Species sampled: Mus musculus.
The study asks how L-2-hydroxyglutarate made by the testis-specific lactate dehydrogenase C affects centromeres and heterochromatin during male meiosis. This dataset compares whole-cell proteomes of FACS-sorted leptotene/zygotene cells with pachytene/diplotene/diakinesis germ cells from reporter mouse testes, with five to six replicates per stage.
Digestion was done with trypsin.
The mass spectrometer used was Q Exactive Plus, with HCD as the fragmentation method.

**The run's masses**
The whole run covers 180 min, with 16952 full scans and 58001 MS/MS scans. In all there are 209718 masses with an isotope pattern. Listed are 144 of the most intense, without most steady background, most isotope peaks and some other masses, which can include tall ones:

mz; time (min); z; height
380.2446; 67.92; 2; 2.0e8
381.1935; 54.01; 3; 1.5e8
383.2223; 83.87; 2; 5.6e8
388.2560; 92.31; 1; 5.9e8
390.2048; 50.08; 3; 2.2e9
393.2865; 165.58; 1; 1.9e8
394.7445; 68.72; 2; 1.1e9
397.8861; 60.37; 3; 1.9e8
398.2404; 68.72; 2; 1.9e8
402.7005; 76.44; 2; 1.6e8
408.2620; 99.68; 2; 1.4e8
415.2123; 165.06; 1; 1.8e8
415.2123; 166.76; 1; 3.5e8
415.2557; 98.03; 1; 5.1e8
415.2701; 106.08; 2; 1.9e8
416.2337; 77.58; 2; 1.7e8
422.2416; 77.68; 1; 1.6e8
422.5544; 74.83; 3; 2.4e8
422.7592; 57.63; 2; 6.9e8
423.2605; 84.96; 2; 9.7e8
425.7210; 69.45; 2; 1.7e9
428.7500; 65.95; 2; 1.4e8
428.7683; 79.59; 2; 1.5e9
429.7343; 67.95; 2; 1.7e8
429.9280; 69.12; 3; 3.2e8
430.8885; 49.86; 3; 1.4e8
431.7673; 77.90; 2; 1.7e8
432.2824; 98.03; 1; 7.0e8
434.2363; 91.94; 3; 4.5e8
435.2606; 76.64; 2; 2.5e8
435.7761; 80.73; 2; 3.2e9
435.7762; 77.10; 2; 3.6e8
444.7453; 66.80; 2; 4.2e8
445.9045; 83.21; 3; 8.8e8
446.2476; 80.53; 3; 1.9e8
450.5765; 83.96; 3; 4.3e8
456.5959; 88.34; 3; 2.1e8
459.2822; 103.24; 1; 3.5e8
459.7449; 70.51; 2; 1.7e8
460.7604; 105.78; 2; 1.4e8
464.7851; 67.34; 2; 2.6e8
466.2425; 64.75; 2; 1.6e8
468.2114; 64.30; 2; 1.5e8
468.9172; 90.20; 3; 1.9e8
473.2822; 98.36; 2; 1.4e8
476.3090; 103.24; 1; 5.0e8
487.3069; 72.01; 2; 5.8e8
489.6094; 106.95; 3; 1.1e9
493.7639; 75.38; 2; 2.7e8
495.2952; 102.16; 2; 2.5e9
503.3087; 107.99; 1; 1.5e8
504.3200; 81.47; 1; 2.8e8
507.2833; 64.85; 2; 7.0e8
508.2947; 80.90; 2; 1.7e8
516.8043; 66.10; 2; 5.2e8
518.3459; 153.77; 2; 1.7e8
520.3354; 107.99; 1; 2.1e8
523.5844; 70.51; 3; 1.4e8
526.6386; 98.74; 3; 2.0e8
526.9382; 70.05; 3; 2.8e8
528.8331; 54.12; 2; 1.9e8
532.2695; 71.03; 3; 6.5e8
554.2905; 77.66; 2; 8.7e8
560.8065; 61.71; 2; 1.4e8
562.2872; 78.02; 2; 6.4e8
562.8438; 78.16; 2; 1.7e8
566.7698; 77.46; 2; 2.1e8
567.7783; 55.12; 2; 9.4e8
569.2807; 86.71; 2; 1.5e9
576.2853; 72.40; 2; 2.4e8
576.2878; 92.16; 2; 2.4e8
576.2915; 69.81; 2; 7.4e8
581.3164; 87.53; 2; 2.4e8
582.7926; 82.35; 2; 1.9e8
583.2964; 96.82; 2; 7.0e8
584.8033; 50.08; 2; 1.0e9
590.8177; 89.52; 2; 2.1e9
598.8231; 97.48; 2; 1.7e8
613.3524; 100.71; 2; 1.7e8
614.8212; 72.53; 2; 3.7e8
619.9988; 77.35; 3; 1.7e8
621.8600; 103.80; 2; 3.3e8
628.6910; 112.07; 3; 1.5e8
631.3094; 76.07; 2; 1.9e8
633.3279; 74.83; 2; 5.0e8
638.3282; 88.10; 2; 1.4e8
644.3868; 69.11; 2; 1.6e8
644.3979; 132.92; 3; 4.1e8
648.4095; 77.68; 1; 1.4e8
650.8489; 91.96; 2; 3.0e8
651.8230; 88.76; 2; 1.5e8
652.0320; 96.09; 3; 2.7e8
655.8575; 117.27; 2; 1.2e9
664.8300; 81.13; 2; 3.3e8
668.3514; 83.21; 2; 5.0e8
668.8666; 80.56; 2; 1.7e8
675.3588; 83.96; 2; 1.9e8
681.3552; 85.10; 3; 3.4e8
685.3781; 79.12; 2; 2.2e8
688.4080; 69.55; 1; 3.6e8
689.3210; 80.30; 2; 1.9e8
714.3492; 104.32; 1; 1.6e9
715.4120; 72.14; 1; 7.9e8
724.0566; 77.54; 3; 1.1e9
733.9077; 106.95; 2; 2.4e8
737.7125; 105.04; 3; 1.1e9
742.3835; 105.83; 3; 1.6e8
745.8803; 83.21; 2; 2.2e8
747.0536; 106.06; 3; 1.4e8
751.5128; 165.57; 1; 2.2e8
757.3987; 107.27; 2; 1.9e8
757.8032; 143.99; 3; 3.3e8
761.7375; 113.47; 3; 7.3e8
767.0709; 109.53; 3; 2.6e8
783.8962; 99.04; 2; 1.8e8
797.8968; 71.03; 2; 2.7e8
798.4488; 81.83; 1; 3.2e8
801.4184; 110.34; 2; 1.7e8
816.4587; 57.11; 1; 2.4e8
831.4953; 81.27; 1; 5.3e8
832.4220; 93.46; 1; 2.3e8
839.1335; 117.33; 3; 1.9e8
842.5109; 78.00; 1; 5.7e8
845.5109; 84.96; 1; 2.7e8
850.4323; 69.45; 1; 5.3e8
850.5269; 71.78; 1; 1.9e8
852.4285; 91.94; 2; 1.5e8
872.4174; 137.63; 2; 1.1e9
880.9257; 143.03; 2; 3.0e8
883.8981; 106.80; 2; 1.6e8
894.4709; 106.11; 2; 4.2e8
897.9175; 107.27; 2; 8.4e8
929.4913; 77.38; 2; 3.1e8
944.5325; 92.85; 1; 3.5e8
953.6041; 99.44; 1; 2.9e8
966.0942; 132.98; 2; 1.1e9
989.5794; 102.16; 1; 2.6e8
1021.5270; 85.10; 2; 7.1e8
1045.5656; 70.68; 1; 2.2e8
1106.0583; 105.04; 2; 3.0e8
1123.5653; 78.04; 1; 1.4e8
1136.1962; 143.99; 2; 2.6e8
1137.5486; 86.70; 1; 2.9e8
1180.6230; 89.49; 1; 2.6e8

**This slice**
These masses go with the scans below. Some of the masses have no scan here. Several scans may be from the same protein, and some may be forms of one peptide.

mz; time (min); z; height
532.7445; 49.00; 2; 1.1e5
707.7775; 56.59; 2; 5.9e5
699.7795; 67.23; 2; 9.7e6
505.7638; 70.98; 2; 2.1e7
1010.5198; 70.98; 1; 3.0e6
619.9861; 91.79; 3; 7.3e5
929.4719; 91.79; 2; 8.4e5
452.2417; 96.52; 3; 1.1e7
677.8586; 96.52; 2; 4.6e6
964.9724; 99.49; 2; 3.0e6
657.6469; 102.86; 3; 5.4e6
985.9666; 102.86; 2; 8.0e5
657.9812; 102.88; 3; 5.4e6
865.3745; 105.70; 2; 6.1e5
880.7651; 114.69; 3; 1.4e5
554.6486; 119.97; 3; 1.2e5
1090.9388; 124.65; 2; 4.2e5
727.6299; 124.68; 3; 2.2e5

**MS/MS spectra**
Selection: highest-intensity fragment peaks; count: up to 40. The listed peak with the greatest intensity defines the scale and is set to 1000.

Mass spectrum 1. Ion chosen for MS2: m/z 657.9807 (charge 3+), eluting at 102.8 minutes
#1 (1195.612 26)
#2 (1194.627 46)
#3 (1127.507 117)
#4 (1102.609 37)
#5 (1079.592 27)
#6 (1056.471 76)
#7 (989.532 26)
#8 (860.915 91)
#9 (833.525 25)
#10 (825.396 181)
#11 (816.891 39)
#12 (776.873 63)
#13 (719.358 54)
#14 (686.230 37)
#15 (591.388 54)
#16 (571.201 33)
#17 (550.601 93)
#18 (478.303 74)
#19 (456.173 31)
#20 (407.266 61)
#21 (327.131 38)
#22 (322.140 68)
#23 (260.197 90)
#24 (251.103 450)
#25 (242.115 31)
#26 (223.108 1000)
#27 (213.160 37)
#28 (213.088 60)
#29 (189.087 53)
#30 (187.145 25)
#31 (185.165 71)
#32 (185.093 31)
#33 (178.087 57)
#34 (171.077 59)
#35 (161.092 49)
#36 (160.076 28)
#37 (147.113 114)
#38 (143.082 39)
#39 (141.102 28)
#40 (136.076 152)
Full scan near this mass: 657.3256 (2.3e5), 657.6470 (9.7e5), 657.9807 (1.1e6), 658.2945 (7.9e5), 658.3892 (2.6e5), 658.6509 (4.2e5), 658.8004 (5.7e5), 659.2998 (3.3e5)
Peptide candidates:
1. SYAPDNEDDMNKLAFLK isolated at M+1, almost certain
Source protein: Transmembrane 9 superfamily member (Tm9sf5, A2AFI6)
Peak identities:
136.076: Y immonium
147.113: y1
185.093: int. PD-28
213.088: int. PD
223.108: a2
251.103: b2
260.197: y2
322.140: b3
327.131: int. PDN
407.266: y3
456.173: int. PDNE
478.303: y4
550.601: y14(3+)
571.201: int. PDNED
591.388: y5
686.230: int. PDNEDD
719.358: y12(2+)
776.873: y13(2+)
816.891: y14-17(2+)
825.396: y14(2+)
833.525: y7
860.915: y15(2+)
1079.592: y9
1194.627: y10

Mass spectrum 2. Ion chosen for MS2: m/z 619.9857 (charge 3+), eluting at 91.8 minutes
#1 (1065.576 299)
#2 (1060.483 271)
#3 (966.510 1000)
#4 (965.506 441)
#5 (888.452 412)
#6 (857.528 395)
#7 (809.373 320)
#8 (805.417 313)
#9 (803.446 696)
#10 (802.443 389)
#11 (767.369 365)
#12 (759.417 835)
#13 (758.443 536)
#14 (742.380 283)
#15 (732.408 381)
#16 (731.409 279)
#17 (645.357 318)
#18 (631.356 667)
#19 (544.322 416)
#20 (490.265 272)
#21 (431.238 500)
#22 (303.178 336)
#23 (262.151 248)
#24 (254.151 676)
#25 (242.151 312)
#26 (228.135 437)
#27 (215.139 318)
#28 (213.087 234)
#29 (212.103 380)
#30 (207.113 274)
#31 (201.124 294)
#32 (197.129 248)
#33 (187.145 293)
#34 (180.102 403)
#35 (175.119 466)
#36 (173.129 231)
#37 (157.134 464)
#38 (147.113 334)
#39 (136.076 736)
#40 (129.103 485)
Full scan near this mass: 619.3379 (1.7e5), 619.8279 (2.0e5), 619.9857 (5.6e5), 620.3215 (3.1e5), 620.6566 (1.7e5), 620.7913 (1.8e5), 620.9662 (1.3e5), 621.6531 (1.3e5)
Peptide candidates:
1. LQQEETQLEQSIQAGR, almost certain
Source protein: Epidermal growth factor receptor substrate 15-like 1 (Eps15l1, Q60902)
Peak identities:
175.119: y1
242.151: b2
303.178: y3
431.238: y4
544.322: y5
631.356: y6
742.380: y7-17
759.417: y7
888.452: y8

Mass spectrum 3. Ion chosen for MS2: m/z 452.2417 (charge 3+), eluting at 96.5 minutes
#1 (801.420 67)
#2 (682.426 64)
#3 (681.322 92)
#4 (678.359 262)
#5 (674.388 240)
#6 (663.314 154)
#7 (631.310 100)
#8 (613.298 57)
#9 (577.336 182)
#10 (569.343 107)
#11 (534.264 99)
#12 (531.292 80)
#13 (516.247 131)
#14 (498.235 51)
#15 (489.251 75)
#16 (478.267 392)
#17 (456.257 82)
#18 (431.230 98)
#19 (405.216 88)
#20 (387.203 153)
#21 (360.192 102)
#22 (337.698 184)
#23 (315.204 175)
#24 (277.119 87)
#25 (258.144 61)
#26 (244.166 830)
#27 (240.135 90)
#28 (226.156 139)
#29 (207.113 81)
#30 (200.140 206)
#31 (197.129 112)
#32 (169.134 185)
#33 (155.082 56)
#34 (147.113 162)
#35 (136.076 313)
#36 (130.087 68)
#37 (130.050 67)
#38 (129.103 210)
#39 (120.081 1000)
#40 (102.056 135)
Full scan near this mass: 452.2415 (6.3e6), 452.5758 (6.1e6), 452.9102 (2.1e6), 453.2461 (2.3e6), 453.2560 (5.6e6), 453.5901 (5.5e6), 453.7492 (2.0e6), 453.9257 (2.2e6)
Peptide candidates:
1. EKFEFPVYAPK, almost certain
Source protein: Transmembrane 9 superfamily member (Tm9sf5, A2AFI6)
Peak identities:
102.056: a1
120.081: F immonium
129.103: y1-18
130.087: y1-17
136.076: Y immonium
147.113: y1
169.134: int. PV-28
197.129: int. PV
226.156: y2-18
240.135: b2-18
244.166: y2
258.144: b2
277.119: int. FE
315.204: y3
337.698: y6(2+)
360.192: int. PVY
387.203: b3-18
405.216: b3
431.230: int. PVYA
478.267: y4
516.247: b4-18
577.336: y5
663.314: b5-18
674.388: y6
681.322: b5

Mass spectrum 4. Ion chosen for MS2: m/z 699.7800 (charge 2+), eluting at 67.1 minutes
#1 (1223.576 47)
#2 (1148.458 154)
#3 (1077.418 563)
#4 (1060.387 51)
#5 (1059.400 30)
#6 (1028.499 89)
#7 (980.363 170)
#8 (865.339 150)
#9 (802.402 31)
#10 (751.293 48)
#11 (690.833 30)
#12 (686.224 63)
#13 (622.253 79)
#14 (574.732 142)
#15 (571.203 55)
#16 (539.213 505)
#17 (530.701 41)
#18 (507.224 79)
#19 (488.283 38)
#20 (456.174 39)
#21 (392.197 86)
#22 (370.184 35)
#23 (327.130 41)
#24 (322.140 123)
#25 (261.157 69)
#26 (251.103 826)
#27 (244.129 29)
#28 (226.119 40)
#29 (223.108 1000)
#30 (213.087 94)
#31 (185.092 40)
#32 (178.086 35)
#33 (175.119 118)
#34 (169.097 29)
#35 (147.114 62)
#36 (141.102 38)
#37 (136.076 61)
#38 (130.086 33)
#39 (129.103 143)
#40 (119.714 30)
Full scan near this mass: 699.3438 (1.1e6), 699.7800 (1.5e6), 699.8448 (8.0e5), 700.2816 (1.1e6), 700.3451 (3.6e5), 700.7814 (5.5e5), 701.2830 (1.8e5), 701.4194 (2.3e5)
Peptide candidates:
1. SYAPDNEDDMNK, almost certain
Source protein: Transmembrane 9 superfamily member (Tm9sf5, A2AFI6)
Peak identities:
129.103: y1-18
130.086: y1-17
136.076: Y immonium
141.102: int. AP-28
147.114: y1
169.097: int. AP
185.092: int. PD-28
213.087: int. PD
223.108: a2
244.129: y2-17
251.103: b2
261.157: y2
322.140: b3
327.130: int. PDN
392.197: y3
456.174: int. PDNE
507.224: y4
530.701: y9-17(2+)
539.213: y9(2+)
571.203: int. PDNED
574.732: y10(2+)
622.253: y5
686.224: int. PDNEDD
751.293: y6
865.339: y7
980.363: y8
1059.400: y9-18
1060.387: y9-17
1077.418: y9
1148.458: y10

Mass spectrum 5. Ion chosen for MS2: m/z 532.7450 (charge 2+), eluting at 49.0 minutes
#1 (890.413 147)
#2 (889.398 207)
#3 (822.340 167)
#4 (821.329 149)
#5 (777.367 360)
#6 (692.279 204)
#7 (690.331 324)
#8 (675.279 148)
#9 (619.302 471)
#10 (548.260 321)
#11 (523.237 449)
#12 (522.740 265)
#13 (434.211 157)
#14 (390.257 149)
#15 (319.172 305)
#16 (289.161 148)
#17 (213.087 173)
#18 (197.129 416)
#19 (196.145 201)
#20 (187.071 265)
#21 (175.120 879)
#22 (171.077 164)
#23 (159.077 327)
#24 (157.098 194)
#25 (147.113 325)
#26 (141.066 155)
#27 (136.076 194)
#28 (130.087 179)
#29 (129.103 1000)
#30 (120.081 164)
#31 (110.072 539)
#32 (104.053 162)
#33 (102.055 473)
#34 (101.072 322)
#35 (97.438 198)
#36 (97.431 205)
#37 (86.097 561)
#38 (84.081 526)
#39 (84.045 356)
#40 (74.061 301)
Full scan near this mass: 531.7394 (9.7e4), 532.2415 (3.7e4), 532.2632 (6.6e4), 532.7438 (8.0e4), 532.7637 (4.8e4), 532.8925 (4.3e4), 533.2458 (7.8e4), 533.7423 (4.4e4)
Peptide candidates:
1. GETSAANMQR, almost certain
Source protein: DNA ligase (Lig1, Q3U4X8)
Peak identities:
74.061: T immonium
84.045: E-18 immonium
101.072: Q immonium
102.055: E immonium
104.053: M immonium
159.077: a2
175.120: y1
187.071: b2
434.211: y3
548.260: y4
619.302: y5
690.331: y6
777.367: y7

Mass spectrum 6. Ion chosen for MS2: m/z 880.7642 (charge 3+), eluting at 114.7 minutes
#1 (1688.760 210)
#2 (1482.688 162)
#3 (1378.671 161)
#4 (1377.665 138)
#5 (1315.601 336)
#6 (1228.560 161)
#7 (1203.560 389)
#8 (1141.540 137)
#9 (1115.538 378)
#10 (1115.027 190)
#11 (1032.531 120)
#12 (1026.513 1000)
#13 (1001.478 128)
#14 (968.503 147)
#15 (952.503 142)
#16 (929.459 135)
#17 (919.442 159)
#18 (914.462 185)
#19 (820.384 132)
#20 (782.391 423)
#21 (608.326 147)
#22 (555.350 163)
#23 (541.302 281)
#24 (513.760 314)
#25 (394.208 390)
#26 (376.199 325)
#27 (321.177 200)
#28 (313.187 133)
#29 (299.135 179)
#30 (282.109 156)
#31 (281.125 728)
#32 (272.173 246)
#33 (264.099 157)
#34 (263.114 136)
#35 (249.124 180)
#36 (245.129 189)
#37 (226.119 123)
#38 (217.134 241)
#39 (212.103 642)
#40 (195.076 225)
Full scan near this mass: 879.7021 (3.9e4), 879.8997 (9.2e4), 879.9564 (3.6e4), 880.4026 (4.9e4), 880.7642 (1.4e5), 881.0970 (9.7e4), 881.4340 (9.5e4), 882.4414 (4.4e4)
Peptide candidates:
1. NPSLPSKLDPFESSDPFSSSSISSK, almost certain
Source protein: Epidermal growth factor receptor substrate 15-like 1 (Eps15l1, Q60902)
Peak identities:
195.076: b2-17
212.103: b2
217.134: int. PF-28
245.129: int. PF
281.125: b3-18
282.109: b3-17
299.135: b3
313.187: int. PSK
321.177: y3
394.208: b4-18
513.760: y10(2+)
541.302: int. PSKLD
608.326: y6
782.391: y8
929.459: y9
952.503: b9
1026.513: y10
1032.531: b10-17
1115.027: y21(2+)
1115.538: y21(2+) 13C
1141.540: y11
1228.560: y12
1315.601: y13
1688.760: y16

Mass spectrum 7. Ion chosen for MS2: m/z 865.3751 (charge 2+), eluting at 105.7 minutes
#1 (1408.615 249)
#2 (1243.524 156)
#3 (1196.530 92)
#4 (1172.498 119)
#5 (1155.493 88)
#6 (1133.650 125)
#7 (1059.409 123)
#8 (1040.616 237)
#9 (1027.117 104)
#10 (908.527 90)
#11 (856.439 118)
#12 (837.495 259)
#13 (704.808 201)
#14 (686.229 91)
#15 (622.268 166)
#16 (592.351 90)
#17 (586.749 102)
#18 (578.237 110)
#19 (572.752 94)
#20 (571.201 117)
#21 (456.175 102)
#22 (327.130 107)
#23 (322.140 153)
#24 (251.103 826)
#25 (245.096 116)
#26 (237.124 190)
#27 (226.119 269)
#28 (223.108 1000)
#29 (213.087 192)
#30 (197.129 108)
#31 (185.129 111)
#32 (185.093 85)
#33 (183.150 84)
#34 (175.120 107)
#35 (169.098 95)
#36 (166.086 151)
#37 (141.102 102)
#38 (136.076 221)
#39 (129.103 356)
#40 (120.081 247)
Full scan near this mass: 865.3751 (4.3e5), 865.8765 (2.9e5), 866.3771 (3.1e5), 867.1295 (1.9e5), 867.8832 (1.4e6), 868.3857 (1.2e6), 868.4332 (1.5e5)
Compared with scan 4, this peptide measures about 331.19 Da heavier. Recurring here: that scan's b2 and b3. Shifted by that mass, divided by the ion's charge: that scan's y2 to 592.351 (y5 here), y7 to 1196.530 (y10 here), y9 to 1408.615 (y12 here), y9(2+) to 704.808 (y12(2+) here).
Peptide candidates:
1. SYAPDNEDDMNKLAF, highly likely
Source protein: Transmembrane 9 superfamily member (Tm9sf5, A2AFI6)
Peak identities:
120.081: F immonium
136.076: Y immonium
141.102: int. AP-28
166.086: y1
169.098: int. AP
185.093: int. PD-28
185.129: int. LA
213.087: int. PD
223.108: a2
237.124: y2
251.103: b2
322.140: b3
327.130: int. PDN
456.175: int. PDNE
571.201: int. PDNED
592.351: y5
686.229: int. PDNEDD
704.808: y12(2+)
1196.530: y10
1408.615: y12

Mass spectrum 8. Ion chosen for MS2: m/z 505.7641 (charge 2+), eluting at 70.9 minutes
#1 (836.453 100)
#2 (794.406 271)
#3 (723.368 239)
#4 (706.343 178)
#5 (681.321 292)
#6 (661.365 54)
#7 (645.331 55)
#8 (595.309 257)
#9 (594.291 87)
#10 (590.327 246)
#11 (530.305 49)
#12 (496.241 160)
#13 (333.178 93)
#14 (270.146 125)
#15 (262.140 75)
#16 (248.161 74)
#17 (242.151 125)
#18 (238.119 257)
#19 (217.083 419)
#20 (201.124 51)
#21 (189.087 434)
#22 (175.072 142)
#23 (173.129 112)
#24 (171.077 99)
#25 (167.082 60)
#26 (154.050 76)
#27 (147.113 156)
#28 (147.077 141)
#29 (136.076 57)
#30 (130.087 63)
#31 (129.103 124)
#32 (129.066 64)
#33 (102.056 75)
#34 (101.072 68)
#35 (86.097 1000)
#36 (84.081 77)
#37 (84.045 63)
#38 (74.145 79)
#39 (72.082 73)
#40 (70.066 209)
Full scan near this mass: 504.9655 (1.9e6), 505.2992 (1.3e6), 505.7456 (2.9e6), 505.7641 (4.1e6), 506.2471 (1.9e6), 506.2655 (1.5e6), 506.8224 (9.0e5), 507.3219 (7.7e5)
Peptide candidates:
1. SSIQVYADK, almost certain
Source protein: Transmembrane 9 superfamily member (Tm9sf5, A2AFI6)
Peak identities:
72.082: V immonium
84.045: Q-17 immonium
84.081: K-17 immonium
86.097: L/I immonium
101.072: Q immonium
129.103: y1-18
130.087: y1-17
136.076: Y immonium
147.077: a2
147.113: y1
173.129: int. SI-28
175.072: b2
201.124: int. SI
242.151: int. IQ
262.140: y2
270.146: b3-18
333.178: y3
496.241: y4
595.309: y5
706.343: y6-17
723.368: y6
836.453: y7

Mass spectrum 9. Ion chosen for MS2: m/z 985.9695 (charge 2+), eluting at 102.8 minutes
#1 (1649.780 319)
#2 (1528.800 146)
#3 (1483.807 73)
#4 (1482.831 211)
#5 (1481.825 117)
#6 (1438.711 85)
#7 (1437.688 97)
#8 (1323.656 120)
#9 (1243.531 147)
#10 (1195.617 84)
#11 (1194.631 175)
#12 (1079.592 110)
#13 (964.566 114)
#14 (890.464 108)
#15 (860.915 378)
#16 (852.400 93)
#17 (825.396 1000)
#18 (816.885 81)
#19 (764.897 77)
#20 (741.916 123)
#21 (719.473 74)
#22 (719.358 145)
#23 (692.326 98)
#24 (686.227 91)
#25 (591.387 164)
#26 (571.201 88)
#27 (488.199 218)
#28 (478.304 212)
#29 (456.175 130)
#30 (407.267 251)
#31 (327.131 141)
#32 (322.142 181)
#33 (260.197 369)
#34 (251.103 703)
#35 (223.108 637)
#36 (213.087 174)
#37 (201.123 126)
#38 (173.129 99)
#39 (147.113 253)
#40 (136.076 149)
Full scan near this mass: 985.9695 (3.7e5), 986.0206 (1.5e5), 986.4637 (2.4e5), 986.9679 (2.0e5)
Compared with scan 7, this peptide measures about 241.19 Da heavier. Shared peaks include scan 7's b2 and b3. Moved by the same mass, divided by the ion's charge: scan 7's y1 to 407.267 (y3 here), y2 to 478.304 (y4 here), y12 to 1649.780 (y14 here), y12(2+) to 825.396 (y14(2+) here).
Peptide candidates:
1. SYAPDNEDDMNKLAFLK, almost certain
Source protein: Transmembrane 9 superfamily member (Tm9sf5, A2AFI6)
Peak identities:
136.076: Y immonium
147.113: y1
213.087: int. PD
223.108: a2
251.103: b2
260.197: y2
322.142: b3
327.131: int. PDN
407.267: y3
456.175: int. PDNE
478.304: y4
571.201: int. PDNED
591.387: y5
686.227: int. PDNEDD
719.358: y12(2+)
816.885: y14-17(2+)
825.396: y14(2+)
852.400: y15-17(2+)
860.915: y15(2+)
964.566: y8
1079.592: y9
1194.631: y10
1323.656: y11
1649.780: y14

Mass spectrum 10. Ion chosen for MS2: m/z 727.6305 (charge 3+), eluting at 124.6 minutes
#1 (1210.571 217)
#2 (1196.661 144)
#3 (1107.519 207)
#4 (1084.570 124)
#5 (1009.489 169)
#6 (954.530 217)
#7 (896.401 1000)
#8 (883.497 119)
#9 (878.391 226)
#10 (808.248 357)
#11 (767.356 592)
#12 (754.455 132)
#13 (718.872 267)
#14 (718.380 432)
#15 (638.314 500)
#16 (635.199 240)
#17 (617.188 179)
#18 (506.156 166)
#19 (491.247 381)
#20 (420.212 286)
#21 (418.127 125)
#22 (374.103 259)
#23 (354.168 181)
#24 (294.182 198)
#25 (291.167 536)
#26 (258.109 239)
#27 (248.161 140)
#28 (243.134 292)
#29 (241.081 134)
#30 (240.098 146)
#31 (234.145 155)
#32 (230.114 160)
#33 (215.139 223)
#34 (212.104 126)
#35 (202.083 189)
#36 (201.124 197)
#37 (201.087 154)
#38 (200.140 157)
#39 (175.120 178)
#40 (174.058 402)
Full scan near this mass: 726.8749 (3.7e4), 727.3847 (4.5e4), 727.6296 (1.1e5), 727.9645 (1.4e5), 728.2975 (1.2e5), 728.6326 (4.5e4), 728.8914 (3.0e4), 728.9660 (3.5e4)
Peptide candidates:
1. [Acetyl]-MEDM[Oxidation]NEYSNIEEFAEGSK, almost certain
Source protein: Heterogeneous nuclear ribonucleoprotein D-like (Hnrnpdl, Q9Z130)
Peak identities:
174.058: b1
201.087: int. AE
202.083: int. SN
215.139: int. IE-28
234.145: y2
240.098: int. AEG-18
243.134: int. IE
258.109: int. AEG
291.167: y3
418.127: b3
420.212: y4
491.247: y5
506.156: int. EDM[Oxidation]N
638.314: y6
767.356: y7
808.248: b6
878.391: y8-18
896.401: y8
1009.489: y9
1210.571: y11

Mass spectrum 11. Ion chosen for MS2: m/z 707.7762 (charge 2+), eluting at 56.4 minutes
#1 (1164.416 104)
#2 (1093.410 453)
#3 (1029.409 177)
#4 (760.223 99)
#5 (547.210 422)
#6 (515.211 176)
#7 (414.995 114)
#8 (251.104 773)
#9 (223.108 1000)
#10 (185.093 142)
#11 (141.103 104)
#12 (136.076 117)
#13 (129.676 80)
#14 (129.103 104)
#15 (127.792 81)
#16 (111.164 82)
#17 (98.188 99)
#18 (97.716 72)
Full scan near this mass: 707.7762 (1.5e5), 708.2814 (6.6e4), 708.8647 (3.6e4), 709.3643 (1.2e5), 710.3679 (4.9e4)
Relative to scan 4, this peptide measures about 15.99 Da heavier. The peaks in common include scan 4's b2. Shifted by that mass, divided by the ion's charge: scan 4's y9 to 1093.410, y9(2+) to 547.210.
Peptide candidates:
1. SYAPDNEDDM[Oxidation]NK, about even
Source protein: Transmembrane 9 superfamily member (Tm9sf5, A2AFI6), if the peptide is right
Peak identities:
129.103: y1-18
136.076: Y immonium
223.108: a2
251.104: b2
515.211: y9-64(2+)
547.210: y9(2+)
1029.409: y9-64
1093.410: y9

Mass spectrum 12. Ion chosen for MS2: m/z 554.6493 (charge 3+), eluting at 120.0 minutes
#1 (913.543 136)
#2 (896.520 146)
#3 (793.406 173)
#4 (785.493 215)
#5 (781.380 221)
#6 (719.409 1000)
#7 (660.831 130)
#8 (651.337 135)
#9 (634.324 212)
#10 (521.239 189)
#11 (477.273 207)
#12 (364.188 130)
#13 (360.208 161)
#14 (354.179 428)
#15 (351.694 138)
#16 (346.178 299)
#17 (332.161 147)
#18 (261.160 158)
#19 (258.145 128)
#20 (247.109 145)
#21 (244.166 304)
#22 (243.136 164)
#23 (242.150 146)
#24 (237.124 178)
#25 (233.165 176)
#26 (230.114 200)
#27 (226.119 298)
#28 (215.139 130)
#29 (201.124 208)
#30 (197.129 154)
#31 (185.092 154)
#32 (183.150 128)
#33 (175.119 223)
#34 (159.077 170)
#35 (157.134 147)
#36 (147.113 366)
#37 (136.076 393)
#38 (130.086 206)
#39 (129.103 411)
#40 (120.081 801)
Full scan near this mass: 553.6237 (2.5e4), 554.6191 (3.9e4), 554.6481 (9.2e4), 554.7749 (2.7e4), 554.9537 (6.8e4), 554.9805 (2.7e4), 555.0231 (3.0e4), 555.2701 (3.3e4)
Peptide candidates:
1. YTVLPQQIPSFLQK, highly likely
Source protein: Gamma-tubulin complex component 2 (Tubgcp2, Q921G8)
Peak identities:
120.081: F immonium
129.103: y1-18
130.086: y1-17
136.076: Y immonium
147.113: y1
185.092: int. PS
201.124: int. TV
226.119: int. PQ
233.165: int. FL-28
237.124: a2
242.150: int. QI
247.109: b2-18
258.145: y2-17
261.160: int. FL
332.161: int. PSF
346.178: b3-18
351.694: y6-17(2+)
354.179: int. PQQ
360.208: y6(2+)
364.188: b3
477.273: b4
719.409: y6

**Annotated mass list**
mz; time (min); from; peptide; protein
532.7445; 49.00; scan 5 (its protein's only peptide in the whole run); GETSAANMQR; Lig1 (rests on one peptide)
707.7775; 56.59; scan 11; SYAPDNEDDM[Oxidation]NK (uncertain); Tm9sf5, if the peptide is right
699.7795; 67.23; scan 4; SYAPDNEDDMNK; Tm9sf5
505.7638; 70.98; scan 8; SSIQVYADK; Tm9sf5
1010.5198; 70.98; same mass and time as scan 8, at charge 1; SSIQVYADK; Tm9sf5
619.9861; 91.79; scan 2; LQQEETQLEQSIQAGR; Eps15l1
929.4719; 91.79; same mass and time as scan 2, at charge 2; LQQEETQLEQSIQAGR; Eps15l1
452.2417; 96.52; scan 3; EKFEFPVYAPK; Tm9sf5
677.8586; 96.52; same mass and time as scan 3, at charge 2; EKFEFPVYAPK; Tm9sf5
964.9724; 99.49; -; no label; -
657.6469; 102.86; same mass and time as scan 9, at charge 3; SYAPDNEDDMNKLAFLK; Tm9sf5
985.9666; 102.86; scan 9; SYAPDNEDDMNKLAFLK; Tm9sf5
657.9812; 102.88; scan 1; SYAPDNEDDMNKLAFLK isolated at M+1; Tm9sf5
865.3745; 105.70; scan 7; SYAPDNEDDMNKLAF; Tm9sf5
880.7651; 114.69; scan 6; NPSLPSKLDPFESSDPFSSSSISSK; Eps15l1
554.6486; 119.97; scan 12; YTVLPQQIPSFLQK; Tubgcp2
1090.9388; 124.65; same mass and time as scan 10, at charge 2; [Acetyl]-MEDM[Oxidation]NEYSNIEEFAEGSK; Hnrnpdl
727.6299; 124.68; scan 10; [Acetyl]-MEDM[Oxidation]NEYSNIEEFAEGSK; Hnrnpdl

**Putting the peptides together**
- Scans 1, 3, 4, 7, 8 and 9: 5 peptides of Transmembrane 9 superfamily member (Tm9sf5, A2AFI6). These scans cover residues 66-74, 135-151 and 504-514 of its 671 residues. Scan 11 may belong here too.
- Scans 2 and 6: 2 peptides of Epidermal growth factor receptor substrate 15-like 1 (Eps15l1, Q60902). These scans cover residues 506-521 and 693-717 of its 907 residues.